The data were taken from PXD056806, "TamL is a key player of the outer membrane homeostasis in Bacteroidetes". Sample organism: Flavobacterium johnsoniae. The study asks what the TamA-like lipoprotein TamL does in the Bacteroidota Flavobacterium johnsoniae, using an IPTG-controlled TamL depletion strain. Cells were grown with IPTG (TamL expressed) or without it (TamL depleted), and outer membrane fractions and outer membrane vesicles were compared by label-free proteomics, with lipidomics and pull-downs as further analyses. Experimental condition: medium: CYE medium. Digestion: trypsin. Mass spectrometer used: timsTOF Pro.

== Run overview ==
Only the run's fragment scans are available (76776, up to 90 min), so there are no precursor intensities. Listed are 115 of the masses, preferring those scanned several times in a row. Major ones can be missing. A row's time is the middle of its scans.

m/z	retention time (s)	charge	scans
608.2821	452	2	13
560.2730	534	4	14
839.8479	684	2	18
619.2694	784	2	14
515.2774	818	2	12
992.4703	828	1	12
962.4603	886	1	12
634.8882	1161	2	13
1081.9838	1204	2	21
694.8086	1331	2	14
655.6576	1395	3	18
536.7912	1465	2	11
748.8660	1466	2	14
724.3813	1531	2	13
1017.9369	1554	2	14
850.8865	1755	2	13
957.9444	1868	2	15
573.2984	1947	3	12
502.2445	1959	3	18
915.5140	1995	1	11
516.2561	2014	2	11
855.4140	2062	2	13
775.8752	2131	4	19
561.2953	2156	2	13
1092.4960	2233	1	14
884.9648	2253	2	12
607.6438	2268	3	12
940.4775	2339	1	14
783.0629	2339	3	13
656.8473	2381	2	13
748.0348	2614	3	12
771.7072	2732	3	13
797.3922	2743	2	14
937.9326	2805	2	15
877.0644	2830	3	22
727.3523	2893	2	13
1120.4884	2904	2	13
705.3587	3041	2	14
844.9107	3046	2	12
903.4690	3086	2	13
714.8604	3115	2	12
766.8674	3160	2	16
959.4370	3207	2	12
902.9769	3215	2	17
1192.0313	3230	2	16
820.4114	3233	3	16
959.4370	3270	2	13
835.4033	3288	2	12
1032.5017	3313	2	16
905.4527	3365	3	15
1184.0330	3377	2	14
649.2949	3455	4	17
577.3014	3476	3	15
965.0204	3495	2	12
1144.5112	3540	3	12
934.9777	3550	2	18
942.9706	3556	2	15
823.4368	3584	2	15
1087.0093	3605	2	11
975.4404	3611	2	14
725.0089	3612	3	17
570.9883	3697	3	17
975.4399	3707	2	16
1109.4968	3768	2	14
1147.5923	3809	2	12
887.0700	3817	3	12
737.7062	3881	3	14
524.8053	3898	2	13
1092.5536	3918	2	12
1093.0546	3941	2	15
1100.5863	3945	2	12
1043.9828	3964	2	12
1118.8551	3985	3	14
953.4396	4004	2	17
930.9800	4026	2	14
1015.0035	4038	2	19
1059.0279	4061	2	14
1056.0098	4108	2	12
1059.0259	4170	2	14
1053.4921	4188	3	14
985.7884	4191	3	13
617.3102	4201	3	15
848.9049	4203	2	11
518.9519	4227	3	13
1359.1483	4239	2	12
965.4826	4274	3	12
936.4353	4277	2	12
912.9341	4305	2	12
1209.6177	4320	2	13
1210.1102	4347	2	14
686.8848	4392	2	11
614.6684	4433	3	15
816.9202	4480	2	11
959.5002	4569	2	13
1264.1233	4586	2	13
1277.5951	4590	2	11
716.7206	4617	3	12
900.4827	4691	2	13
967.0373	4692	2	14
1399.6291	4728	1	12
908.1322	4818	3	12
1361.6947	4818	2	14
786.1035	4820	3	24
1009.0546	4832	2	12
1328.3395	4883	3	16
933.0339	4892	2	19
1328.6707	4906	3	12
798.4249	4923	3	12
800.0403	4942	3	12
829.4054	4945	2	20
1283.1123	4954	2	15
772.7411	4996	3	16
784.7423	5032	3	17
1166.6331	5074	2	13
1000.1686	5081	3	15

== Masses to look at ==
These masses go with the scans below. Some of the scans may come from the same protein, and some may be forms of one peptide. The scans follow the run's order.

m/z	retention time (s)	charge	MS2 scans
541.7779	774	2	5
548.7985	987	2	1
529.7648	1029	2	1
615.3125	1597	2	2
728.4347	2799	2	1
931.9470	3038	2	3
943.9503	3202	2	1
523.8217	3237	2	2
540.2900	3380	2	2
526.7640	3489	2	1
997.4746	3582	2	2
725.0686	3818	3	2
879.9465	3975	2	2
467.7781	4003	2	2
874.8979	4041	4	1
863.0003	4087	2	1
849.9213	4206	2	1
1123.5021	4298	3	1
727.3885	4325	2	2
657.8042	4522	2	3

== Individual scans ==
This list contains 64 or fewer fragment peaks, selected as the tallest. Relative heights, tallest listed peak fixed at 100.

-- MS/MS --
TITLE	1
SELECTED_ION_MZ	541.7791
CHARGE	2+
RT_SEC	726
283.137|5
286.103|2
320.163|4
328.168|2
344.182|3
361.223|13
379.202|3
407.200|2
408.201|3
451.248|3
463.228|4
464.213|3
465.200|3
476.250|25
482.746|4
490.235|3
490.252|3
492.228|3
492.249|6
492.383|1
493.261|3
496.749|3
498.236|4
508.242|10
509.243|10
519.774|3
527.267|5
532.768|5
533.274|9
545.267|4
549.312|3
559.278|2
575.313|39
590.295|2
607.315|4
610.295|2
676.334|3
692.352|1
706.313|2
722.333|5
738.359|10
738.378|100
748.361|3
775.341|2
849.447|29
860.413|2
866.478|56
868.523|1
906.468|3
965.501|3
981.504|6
Identified fragments: [(361.223, "y3"), (465.200, "int YVDS"), (476.250, "y4"), (482.746, "y8-NH3++"), (490.235, "b4-H2O"), (508.242, "b4"), (532.768, "prec-H2O++"), (533.274, "prec-NH3++"), (575.313, "y5"), (607.315, "b5"), (722.333, "b6"), (738.378, "y6"), (849.447, "y7-NH3"), (866.478, "y7"), (981.504, "y8")]
Potential peptides:
1. TDKYVDSVR (firm, 99%)

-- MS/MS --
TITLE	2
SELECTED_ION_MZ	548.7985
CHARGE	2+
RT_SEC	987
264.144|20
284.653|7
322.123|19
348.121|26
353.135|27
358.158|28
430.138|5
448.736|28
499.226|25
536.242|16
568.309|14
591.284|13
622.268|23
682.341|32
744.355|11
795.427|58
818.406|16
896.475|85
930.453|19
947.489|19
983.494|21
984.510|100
Identified fragments: [(358.158, "int IDE"), (448.736, "y7++"), (682.341, "y5"), (795.427, "y6"), (896.475, "y7"), (983.494, "y8")]
Potential peptides:
1. LSTIDEYKK (firm, 99%)

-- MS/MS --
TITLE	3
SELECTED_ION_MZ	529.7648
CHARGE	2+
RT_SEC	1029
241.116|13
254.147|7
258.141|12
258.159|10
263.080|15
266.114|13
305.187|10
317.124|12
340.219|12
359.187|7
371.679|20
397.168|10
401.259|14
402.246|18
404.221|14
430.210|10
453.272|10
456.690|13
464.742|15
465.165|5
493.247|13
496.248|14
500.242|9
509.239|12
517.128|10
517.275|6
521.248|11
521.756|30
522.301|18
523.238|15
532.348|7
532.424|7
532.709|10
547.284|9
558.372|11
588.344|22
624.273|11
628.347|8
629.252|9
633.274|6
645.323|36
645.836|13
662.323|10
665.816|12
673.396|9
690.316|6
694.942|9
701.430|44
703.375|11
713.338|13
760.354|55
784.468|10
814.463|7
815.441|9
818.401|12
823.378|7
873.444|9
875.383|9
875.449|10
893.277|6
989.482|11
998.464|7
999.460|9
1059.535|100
Identified fragments: [(371.679, "y6-H2O++"), (397.168, "b4-NH3"), (402.246, "y3"), (500.242, "y4-NH3"), (517.275, "y4"), (521.248, "prec-NH3++"), (645.323, "y5"), (760.354, "y6"), (873.444, "y7")]
Potential peptides:
1. ANIDQDINR (firm, 99%)

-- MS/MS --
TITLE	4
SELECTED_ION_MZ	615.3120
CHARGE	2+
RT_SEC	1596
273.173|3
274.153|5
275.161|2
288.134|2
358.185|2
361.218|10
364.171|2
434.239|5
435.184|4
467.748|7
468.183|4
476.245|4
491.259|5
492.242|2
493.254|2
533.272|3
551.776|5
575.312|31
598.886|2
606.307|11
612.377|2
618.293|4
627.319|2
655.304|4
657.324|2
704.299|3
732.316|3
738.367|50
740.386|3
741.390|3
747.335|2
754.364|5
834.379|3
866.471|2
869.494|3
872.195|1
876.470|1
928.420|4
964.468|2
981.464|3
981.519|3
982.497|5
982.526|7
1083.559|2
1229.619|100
Against scan 1, the neutral mass is about 147.07 Da heavier. Recurring here: scan 1's y3, y4, y5, y6 and y7. Moved by the same mass: scan 1's b4 to 655.304 (b5 here), b5 to 754.364 (b6 here).
Identified fragments: [(361.218, "y3"), (476.245, "y4"), (491.259, "y8++"), (492.242, "b4"), (533.272, "y9-NH3++"), (575.312, "y5"), (606.307, "prec-H2O++"), (655.304, "b5"), (738.367, "y6"), (754.364, "b6"), (866.471, "y7"), (964.468, "y8-NH3"), (1229.619, "prec")]
Potential peptides:
1. FTDKYVDSVR (firm, 99%)

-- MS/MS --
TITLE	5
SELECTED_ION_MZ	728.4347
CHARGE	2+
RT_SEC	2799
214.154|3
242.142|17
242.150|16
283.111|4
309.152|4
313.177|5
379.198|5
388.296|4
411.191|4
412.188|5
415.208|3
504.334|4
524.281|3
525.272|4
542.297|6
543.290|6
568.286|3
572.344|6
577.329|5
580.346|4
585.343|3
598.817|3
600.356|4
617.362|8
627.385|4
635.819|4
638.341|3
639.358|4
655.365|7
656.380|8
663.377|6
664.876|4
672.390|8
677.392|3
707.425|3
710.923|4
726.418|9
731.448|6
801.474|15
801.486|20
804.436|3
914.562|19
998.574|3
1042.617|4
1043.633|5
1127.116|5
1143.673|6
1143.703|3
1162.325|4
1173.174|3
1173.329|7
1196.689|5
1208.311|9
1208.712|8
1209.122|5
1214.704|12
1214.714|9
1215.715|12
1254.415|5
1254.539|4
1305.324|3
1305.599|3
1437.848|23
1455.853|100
Identified fragments: [(214.154, "a2"), (242.150, "b2"), (388.296, "y3"), (524.281, "b5-H2O"), (525.272, "b5-NH3"), (542.297, "b5"), (572.344, "y10++"), (617.362, "y5"), (627.385, "a6"), (638.341, "b6-NH3"), (655.365, "b6"), (663.377, "y12-NH3++"), (726.418, "b7"), (801.486, "y7"), (914.562, "y8"), (1042.617, "y9"), (1143.673, "y10"), (1196.689, "y11-H2O"), (1214.714, "y11"), (1215.715, "y11 13C"), (1455.853, "prec")]
Potential peptides:
1. IQATQLALNDKLK (firm, 99%)

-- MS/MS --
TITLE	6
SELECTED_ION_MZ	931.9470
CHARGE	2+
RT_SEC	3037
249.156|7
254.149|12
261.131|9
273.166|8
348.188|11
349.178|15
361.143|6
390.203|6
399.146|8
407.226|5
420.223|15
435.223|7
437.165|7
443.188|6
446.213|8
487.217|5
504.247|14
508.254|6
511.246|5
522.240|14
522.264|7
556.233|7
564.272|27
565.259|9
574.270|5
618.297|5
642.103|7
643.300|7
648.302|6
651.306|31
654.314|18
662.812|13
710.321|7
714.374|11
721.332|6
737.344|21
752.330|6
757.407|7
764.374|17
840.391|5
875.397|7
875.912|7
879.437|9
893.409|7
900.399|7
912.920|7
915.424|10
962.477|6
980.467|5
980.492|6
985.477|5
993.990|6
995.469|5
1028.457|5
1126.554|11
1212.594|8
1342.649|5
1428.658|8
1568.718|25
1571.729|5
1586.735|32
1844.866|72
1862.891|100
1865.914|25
Identified fragments: [(249.156, "a2"), (348.188, "b3"), (349.178, "y3"), (407.226, "a4"), (420.223, "y4"), (435.223, "b4"), (504.247, "b5-H2O"), (522.264, "b5"), (564.272, "y6"), (618.297, "b6-H2O"), (651.306, "y7"), (662.812, "y13-NH3++"), (737.344, "b7"), (875.397, "y17++"), (985.477, "b9"), (1126.554, "y11"), (1212.594, "b11"), (1428.658, "y14"), (1568.718, "y16-H2O"), (1586.735, "y16"), (1862.891, "prec")]
Potential peptides:
1. LYASSNTFTNLSGSASSR (firm, 99%)

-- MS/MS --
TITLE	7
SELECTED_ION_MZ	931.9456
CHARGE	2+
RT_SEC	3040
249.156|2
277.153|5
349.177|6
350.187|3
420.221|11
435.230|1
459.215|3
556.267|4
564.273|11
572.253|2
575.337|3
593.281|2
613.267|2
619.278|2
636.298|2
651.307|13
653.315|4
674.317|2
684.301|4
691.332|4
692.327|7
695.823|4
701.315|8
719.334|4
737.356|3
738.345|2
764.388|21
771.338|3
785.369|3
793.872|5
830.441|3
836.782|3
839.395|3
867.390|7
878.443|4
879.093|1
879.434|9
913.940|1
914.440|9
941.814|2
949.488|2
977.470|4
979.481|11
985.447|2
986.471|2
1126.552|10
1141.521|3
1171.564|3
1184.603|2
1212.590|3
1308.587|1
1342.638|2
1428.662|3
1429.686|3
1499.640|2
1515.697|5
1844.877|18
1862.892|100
Same precursor as scan 6 and at about the same time. Recurring here: scan 6's b7, b11, y3, y4, y6, y7, y11 and y14.
Identified fragments: [(249.156, "a2"), (277.153, "b2"), (349.177, "y3"), (420.221, "y4"), (435.230, "b4"), (564.273, "y6"), (619.278, "b6-NH3"), (636.298, "b6"), (651.307, "y7"), (719.334, "b7-H2O"), (737.356, "b7"), (764.388, "y8"), (785.369, "y16-NH3++"), (793.872, "y16++"), (867.390, "b8-NH3"), (878.443, "y9"), (979.481, "y10"), (985.447, "b9"), (1126.552, "y11"), (1212.590, "b11"), (1428.662, "y14"), (1515.697, "y15"), (1862.892, "prec")]
Potential peptides:
1. LYASSNTFTNLSGSASSR (firm, 99%)

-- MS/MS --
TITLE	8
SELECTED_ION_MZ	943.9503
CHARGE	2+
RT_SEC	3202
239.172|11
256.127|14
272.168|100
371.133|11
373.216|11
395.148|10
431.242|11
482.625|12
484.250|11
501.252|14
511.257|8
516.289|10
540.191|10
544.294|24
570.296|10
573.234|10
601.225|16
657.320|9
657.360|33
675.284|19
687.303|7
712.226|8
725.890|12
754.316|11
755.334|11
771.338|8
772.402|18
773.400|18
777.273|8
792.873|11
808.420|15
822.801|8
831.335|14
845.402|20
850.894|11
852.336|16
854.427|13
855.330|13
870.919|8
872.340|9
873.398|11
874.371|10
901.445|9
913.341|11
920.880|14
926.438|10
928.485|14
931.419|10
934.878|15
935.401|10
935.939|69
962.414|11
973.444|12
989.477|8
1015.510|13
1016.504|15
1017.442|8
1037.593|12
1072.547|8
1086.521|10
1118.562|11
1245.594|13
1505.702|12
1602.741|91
Identified fragments: [(256.127, "int GTP"), (272.168, "y2"), (373.216, "y3"), (511.257, "b5"), (544.294, "y5"), (657.360, "y6"), (754.316, "b7-NH3"), (771.338, "b7"), (772.402, "y7"), (792.873, "y15-H2O++"), (854.427, "y8-NH3"), (928.485, "y9"), (1015.510, "y10"), (1016.504, "y10 13C"), (1245.594, "y12"), (1505.702, "y14"), (1602.741, "y15")]
Potential peptides:
1. GLNPEMETSGVDINGTPR (firm, 99%)

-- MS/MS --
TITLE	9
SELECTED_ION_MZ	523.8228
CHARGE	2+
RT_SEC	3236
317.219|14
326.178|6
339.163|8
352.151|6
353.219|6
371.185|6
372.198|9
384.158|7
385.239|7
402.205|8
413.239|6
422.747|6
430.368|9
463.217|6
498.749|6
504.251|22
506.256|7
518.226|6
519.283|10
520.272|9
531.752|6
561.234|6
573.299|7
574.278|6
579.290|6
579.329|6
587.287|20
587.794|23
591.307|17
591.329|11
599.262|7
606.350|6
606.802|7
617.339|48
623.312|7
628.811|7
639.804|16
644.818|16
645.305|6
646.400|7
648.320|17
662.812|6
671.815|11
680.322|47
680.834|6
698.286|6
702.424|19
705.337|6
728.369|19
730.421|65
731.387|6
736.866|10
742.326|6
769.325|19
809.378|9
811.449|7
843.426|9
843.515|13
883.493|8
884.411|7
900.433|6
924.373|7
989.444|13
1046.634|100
Identified fragments: [(317.219, "y3"), (504.251, "b4"), (617.339, "b5"), (702.424, "a6"), (730.421, "b6"), (843.515, "b7"), (883.493, "b8-NH3"), (1046.634, "prec")]
Potential peptides:
1. RAFEIILGK (firm, 99%)

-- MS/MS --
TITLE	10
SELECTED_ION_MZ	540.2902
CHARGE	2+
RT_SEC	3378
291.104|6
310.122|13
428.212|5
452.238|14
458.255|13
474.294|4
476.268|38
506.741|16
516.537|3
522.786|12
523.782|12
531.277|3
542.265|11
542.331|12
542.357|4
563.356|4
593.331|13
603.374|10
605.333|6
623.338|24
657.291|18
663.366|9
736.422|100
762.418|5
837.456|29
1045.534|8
Identified fragments: [(458.255, "y4-H2O"), (476.268, "y4"), (531.277, "prec-H2O++"), (605.333, "y5-H2O"), (623.338, "y5"), (736.422, "y6"), (837.456, "y7")]
Potential peptides:
1. NQTLFSELK (firm, 98%)

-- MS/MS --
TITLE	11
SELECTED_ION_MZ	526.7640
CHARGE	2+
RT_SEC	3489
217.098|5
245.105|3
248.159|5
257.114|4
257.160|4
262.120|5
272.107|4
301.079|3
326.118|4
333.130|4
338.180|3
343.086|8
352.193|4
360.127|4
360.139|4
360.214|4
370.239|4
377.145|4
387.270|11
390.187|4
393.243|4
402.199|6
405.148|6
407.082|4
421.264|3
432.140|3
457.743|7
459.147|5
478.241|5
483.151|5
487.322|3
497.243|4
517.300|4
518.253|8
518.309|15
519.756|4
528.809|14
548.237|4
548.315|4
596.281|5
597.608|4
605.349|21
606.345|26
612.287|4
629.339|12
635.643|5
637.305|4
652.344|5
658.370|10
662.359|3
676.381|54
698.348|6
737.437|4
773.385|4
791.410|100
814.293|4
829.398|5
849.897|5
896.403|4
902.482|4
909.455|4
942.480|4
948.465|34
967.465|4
Identified fragments: [(257.160, "y2-NH3"), (262.120, "b2"), (370.239, "y3-NH3"), (377.145, "b3"), (387.270, "y3"), (518.253, "prec-NH3++"), (518.309, "y4"), (605.349, "y5"), (658.370, "y6-H2O"), (676.381, "y6"), (773.385, "y7-H2O"), (791.410, "y7")]
Potential peptides:
1. NFDASMLVR (firm, 99%)

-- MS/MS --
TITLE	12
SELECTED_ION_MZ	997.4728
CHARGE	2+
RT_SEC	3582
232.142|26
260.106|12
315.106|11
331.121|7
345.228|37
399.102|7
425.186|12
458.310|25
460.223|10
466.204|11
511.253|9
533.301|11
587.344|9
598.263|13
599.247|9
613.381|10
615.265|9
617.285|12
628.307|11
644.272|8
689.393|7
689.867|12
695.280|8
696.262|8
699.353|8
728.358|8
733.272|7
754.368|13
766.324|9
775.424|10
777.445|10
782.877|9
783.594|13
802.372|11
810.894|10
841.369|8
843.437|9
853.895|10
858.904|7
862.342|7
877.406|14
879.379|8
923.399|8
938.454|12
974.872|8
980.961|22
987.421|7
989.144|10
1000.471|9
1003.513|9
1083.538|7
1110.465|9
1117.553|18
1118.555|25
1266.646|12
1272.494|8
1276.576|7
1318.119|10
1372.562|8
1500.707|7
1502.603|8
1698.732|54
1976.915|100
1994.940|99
Identified fragments: [(232.142, "y2"), (345.228, "y3"), (458.310, "y4"), (587.344, "y5"), (598.263, "b5-H2O"), (599.247, "b5-NH3"), (775.424, "y7"), (802.372, "y14-NH3++"), (810.894, "y14++"), (1003.513, "y9"), (1117.553, "y10"), (1118.555, "y10 13C")]
Potential peptides:
1. ELMNQNFNNNSTEILGR (firm, 99%)

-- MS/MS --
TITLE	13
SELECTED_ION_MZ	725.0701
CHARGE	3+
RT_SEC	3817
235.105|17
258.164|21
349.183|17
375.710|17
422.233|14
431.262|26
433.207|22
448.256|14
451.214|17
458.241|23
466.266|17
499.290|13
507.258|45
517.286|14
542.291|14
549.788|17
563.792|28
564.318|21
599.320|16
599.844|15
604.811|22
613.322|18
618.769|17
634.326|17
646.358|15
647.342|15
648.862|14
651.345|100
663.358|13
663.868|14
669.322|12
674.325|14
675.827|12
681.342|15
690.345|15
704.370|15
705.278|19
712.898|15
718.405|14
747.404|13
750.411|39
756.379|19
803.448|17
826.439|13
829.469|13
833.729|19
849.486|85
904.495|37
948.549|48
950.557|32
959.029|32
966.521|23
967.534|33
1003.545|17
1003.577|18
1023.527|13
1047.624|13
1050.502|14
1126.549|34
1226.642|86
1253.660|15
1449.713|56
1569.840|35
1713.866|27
Identified fragments: [(375.710, "y7++"), (431.262, "y4"), (466.266, "y9-NH3++"), (499.290, "int KELQ"), (563.792, "b10++"), (604.811, "b11-NH3++"), (613.322, "b11++"), (634.326, "y6-NH3"), (651.345, "y6"), (750.411, "y7"), (756.379, "b7"), (829.469, "y15-NH3++"), (849.486, "y8"), (948.549, "y9"), (966.521, "y18++"), (1047.624, "y10")]
Potential peptides:
1. LQEAGKELQEVVVVGYGVQK (good, 90%)

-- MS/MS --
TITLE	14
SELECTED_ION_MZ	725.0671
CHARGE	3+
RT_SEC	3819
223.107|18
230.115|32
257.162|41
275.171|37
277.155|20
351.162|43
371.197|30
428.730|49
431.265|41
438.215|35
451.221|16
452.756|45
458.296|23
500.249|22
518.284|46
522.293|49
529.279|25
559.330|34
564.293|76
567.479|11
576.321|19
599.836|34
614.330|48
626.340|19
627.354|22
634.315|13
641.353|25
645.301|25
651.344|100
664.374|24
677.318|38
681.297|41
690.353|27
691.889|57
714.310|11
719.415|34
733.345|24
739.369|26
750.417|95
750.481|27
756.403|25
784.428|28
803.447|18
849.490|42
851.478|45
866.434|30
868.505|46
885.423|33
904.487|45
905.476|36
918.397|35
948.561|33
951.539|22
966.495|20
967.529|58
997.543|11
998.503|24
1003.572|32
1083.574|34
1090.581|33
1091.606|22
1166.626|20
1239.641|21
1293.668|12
Same precursor as scan 13 and at about the same time. The peaks in common include scan 13's y4, y6, y7, y8 and y9.
Identified fragments: [(257.162, "y2-H2O"), (275.171, "y2"), (371.197, "b3"), (431.265, "y4"), (627.354, "b6"), (634.315, "y6-NH3"), (651.344, "y6"), (739.369, "b7-NH3"), (750.417, "y7"), (756.403, "b7"), (849.490, "y8"), (851.478, "b8-H2O"), (948.561, "y9"), (997.543, "b9")]
Potential peptides:
1. LQEAGKELQEVVVVGYGVQK (firm, 99%)

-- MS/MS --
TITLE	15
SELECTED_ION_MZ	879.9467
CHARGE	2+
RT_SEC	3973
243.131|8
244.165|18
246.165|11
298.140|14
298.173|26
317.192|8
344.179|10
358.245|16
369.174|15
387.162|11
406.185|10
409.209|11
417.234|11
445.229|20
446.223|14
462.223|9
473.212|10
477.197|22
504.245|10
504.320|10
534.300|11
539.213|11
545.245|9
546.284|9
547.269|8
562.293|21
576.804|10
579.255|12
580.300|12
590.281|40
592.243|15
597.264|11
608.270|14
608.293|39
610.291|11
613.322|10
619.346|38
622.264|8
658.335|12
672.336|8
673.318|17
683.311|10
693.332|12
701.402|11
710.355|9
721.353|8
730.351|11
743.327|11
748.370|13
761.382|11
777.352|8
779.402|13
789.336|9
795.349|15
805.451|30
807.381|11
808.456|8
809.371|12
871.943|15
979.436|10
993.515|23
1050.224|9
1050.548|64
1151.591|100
Identified fragments: [(244.165, "y2"), (298.173, "b3-H2O"), (344.179, "int TIE"), (417.234, "a4"), (445.229, "b4"), (504.320, "y4"), (580.300, "a5"), (590.281, "b5-H2O"), (608.293, "b5"), (619.346, "y5"), (805.451, "y7"), (993.515, "y9"), (1050.548, "y10"), (1151.591, "y11")]
Potential peptides:
1. TTIEYTGSTSVDFIPK (firm, 99%)

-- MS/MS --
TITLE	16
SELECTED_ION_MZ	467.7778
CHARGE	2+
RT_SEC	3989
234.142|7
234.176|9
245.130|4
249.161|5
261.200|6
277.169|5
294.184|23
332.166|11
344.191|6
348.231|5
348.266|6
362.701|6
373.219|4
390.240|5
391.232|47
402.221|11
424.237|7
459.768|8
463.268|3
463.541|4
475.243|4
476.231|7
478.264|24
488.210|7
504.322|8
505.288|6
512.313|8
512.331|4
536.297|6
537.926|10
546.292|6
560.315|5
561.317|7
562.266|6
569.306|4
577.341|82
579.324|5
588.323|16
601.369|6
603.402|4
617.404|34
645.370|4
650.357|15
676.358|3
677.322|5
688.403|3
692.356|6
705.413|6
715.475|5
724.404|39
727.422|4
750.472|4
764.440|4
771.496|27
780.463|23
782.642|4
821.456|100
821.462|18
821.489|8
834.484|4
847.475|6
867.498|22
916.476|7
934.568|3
Identified fragments: [(234.142, "y2"), (332.166, "int MIS"), (362.701, "y6++"), (402.221, "y7-H2O++"), (478.264, "y4"), (560.315, "y5-NH3"), (577.341, "y5"), (588.323, "b5"), (724.404, "y6"), (821.462, "y7")]
Potential peptides:
1. LPFVMISK (firm, 99%)

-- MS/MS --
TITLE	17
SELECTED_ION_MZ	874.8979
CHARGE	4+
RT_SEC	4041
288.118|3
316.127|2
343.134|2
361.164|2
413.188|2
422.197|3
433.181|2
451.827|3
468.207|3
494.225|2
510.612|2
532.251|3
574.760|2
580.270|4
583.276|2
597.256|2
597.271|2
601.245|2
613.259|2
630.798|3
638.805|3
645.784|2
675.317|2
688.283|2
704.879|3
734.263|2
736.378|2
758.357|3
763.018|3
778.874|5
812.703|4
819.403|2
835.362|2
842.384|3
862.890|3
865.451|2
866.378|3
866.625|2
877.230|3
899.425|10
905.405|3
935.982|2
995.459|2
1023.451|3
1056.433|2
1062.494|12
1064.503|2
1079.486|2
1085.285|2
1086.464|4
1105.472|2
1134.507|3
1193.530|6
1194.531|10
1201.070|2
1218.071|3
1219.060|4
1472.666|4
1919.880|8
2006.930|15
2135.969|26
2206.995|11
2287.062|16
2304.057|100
Identified fragments: [(288.118, "int AES"), (597.271, "b10++"), (601.245, "int PAESTD"), (645.784, "b11++"), (778.874, "y14++"), (899.425, "b8"), (995.459, "y18-NH3++"), (1062.494, "b9"), (1079.486, "b29+++"), (1193.530, "b10"), (1218.071, "y22++"), (1472.666, "b13-H2O"), (1919.880, "y17"), (2006.930, "y18"), (2135.969, "y19"), (2206.995, "y20"), (2287.062, "y21-NH3"), (2304.057, "y21")]
Potential peptides:
1. KTNYTAGYYMPAESTDFNAVEQHGFANIDNK (good, 90%)

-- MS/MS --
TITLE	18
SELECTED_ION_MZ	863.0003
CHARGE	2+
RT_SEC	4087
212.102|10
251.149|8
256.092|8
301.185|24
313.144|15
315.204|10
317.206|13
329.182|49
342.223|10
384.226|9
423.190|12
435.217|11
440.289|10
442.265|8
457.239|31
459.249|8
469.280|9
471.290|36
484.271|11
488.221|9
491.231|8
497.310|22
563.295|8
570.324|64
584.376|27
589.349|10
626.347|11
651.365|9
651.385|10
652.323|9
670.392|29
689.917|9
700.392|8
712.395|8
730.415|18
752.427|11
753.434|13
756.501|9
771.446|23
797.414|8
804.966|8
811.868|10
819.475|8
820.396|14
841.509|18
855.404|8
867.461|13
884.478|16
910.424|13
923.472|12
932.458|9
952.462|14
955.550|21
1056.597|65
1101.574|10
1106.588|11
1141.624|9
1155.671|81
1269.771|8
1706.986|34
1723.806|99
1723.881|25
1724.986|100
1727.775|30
Identified fragments: [(212.102, "b3-H2O"), (301.185, "a4"), (315.204, "y3"), (329.182, "b4"), (440.289, "int VQIV"), (442.265, "int QIVT"), (457.239, "b5"), (469.280, "y10-H2O++"), (471.290, "y5"), (570.324, "b6"), (584.376, "y6"), (651.385, "b7-H2O"), (689.917, "y14-H2O++"), (752.427, "b8-H2O"), (841.509, "y9"), (867.461, "b9-NH3"), (884.478, "b9"), (955.550, "y10"), (1056.597, "y11"), (1141.624, "b12"), (1155.671, "y12"), (1724.986, "prec")]
Potential peptides:
1. ATGVQIVTNSGIIGVAPK (firm, 99%)

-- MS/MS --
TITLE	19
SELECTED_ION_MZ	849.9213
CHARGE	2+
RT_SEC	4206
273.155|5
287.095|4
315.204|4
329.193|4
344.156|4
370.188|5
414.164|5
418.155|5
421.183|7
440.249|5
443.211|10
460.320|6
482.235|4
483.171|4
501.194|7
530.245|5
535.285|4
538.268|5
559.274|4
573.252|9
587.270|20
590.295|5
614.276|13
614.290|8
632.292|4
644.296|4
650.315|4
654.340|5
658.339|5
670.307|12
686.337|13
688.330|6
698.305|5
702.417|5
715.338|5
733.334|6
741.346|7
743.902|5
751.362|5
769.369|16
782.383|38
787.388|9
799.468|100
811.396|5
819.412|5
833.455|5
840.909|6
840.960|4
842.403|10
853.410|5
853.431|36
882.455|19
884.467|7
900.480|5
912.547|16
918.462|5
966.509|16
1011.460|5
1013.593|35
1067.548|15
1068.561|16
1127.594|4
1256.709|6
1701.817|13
Identified fragments: [(418.155, "b4"), (501.194, "b5-H2O"), (614.276, "b6-H2O"), (632.292, "b6"), (715.338, "b7-H2O"), (733.334, "b7"), (782.383, "y7"), (840.909, "prec-H2O++"), (853.431, "y8"), (966.509, "y9"), (1067.548, "y10"), (1068.561, "y10 13C")]
Potential peptides:
1. TDNSTLTLAGNVSFMK (tentative, 45%)
2. TDNSTLTIAGNVSFMK (tentative, 45%)
Looks chimeric with: VLDDSGVTIPGANVTLK (2+, m/z 849.97): b4 443.211, b5 530.245, b7 686.337, y7 702.417, y8 799.468, y9 912.547, y10 1013.593, y13 1256.709

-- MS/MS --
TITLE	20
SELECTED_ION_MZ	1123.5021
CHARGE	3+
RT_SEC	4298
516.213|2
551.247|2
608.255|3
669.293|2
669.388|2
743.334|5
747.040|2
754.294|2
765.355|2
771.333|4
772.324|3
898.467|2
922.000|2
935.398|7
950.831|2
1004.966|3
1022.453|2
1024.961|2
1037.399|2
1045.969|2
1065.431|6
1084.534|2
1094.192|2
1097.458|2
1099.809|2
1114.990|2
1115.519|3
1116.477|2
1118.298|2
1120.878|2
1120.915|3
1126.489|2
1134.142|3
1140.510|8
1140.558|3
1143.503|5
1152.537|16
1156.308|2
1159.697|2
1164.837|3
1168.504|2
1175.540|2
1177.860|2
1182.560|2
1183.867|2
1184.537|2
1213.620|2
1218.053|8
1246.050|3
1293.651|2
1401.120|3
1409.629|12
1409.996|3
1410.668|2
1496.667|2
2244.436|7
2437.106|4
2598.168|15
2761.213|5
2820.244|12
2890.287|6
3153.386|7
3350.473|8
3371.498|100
Compared with scan 17, this peptide measures about 128.08 Da lighter. Shared peaks include scan 17's y22++. Moved by the same mass: scan 17's b8 to 771.333 (b7 here), b10 to 1065.431 (b9 here).
Identified fragments: [(551.247, "b5"), (743.334, "a7"), (754.294, "b7-NH3"), (771.333, "b7"), (1065.431, "b9"), (1152.537, "y21++"), (1218.053, "y22++"), (1246.050, "b22++"), (1401.120, "y25-NH3++"), (1409.629, "y25++"), (2598.168, "y23"), (2761.213, "y24"), (3153.386, "y28")]
Potential peptides:
1. TNYTAGYYMPAESTDFNAVEQHGFANIDNK (tentative, 60%)

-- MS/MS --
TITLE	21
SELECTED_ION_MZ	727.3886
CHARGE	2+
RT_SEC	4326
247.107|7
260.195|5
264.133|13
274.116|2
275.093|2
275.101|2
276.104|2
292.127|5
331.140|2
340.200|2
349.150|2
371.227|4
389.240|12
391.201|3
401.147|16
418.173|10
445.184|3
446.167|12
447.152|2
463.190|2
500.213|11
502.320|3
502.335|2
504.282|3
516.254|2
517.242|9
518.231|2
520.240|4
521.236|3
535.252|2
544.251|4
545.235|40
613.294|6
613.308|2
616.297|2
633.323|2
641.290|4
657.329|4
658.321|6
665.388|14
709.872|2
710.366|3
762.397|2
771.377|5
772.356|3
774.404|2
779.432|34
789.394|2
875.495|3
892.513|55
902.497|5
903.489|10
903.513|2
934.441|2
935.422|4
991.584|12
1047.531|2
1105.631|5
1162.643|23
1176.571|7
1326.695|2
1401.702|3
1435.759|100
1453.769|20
Identified fragments: [(264.133, "a3"), (274.116, "b3-H2O"), (292.127, "b3"), (331.140, "b4-H2O"), (349.150, "b4"), (445.184, "b5-H2O"), (446.167, "b5-NH3"), (463.190, "b5"), (991.584, "y8"), (1105.631, "y9"), (1162.643, "y10"), (1453.769, "prec")]
Potential peptides:
1. FSGGNKIFNGTRR (tentative, 45%)

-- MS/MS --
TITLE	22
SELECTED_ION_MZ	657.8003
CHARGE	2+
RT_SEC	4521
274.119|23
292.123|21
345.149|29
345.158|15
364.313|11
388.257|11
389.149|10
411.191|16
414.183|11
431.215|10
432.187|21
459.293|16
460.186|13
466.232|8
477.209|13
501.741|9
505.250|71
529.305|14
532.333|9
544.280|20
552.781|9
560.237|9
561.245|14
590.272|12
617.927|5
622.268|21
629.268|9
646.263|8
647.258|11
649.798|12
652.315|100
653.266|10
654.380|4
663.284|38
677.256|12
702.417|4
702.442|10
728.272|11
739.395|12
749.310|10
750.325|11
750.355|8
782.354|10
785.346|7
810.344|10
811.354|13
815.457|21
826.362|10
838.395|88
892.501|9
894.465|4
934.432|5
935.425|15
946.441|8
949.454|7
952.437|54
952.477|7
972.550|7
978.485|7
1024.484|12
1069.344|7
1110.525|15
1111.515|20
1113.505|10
Identified fragments: [(274.119, "b3-H2O"), (292.123, "b3"), (345.158, "b4-H2O"), (411.191, "y6-NH3++"), (460.186, "b5-NH3"), (477.209, "b5"), (505.250, "y4"), (646.263, "b6-NH3"), (652.315, "y5"), (663.284, "b6"), (782.354, "a7"), (810.344, "b7"), (838.395, "y6"), (934.432, "y7-H2O"), (935.425, "y7-NH3"), (952.437, "y7")]
Potential peptides:
1. GFSANWFGSWR (good, 90%)

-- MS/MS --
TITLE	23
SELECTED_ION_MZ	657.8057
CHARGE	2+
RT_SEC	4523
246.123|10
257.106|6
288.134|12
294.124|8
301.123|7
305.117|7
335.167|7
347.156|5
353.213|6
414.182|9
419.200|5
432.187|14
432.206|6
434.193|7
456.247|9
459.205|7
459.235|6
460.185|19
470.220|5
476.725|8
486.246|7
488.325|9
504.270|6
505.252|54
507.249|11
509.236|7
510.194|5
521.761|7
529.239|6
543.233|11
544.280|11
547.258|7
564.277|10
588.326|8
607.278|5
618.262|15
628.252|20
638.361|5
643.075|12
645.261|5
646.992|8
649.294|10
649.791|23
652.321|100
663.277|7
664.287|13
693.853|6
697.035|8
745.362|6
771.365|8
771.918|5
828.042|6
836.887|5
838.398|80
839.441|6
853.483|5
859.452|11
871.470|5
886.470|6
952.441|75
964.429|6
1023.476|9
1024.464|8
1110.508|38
Same precursor as scan 22 and at about the same time. Recurring here: that scan's y4, y5, y6 and y7.
Identified fragments: [(460.185, "b5-NH3"), (476.725, "y7++"), (505.252, "y4"), (649.294, "prec-NH3++"), (652.321, "y5"), (838.398, "y6"), (952.441, "y7"), (1023.476, "y8"), (1110.508, "y9")]
Potential peptides:
1. GFSANWFGSWR (firm, 99%)

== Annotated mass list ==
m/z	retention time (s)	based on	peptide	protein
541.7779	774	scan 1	TDKYVDSVR	SusC-like TonB-dependent receptor (A5FKM4)
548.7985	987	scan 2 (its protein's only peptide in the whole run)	LSTIDEYKK	DUF3078 domain-containing protein (A0A1M5KWT1) (rests on one peptide)
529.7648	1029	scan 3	ANIDQDINR	SusC-like TonB-dependent receptor (A5FIL8)
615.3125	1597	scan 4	FTDKYVDSVR	SusC-like TonB-dependent receptor (A5FKM4)
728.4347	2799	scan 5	IQATQLALNDKLK	SusC-like TonB-dependent receptor (A5FKM4)
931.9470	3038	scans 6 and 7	LYASSNTFTNLSGSASSR	SusC-like TonB-dependent receptor (A5FIL8)
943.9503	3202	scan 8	GLNPEMETSGVDINGTPR	SusC-like TonB-dependent receptor (A5FIL8)
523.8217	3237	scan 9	RAFEIILGK	Lipoprotein (A5FBE8)
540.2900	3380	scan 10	NQTLFSELK	SusC-like TonB-dependent receptor (A5FKM4)
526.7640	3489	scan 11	NFDASMLVR	SusC-like TonB-dependent receptor (A5FKM4)
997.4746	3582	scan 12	ELMNQNFNNNSTEILGR	SusC-like TonB-dependent receptor (A5FIL8)
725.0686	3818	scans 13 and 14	LQEAGKELQEVVVVGYGVQK	SusC-like TonB-dependent receptor (A5FIL8)
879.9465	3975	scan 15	TTIEYTGSTSVDFIPK	SusC-like TonB-dependent receptor (A5FKM4)
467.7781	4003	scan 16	LPFVMISK	accD
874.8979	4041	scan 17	KTNYTAGYYMPAESTDFNAVEQHGFANIDNK	SusC-like TonB-dependent receptor (A5FKM4)
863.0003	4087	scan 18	ATGVQIVTNSGIIGVAPK	SusC-like TonB-dependent receptor (A5FIL8)
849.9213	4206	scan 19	TDNSTLTLAGNVSFMK (I or L uncertain)	SusC-like TonB-dependent receptor (A5FKM4)
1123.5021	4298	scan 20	TNYTAGYYMPAESTDFNAVEQHGFANIDNK (uncertain)	SusC-like TonB-dependent receptor (A5FKM4), if the peptide is right
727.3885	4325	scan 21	FSGGNKIFNGTRR (only a guess)	SusC-like TonB-dependent receptor (A5FIL8), if the peptide is right
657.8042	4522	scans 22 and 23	GFSANWFGSWR	SusC-like TonB-dependent receptor (A5FKM4)

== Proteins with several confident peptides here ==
- Scans 1, 4, 5, 10, 11, 15, 17, 19, 22 and 23: 9 peptides of SusC-like TonB-dependent receptor (Fjoh_1213, A5FKM4). These scans cover residues 342-357, 439-451, 540-581, 713-721, 844-859, 953-961 and 1026-1035 of its 1090 residues. Scan 20 may belong here too.
- Scans 3, 6, 7, 8, 12, 13, 14 and 18: 6 peptides of SusC-like TonB-dependent receptor (Fjoh_1924, A5FIL8). These scans cover residues 94-113, 145-162, 346-354, 909-925, 940-957 and 1006-1023 of its 1035 residues. Scan 21 may belong here too.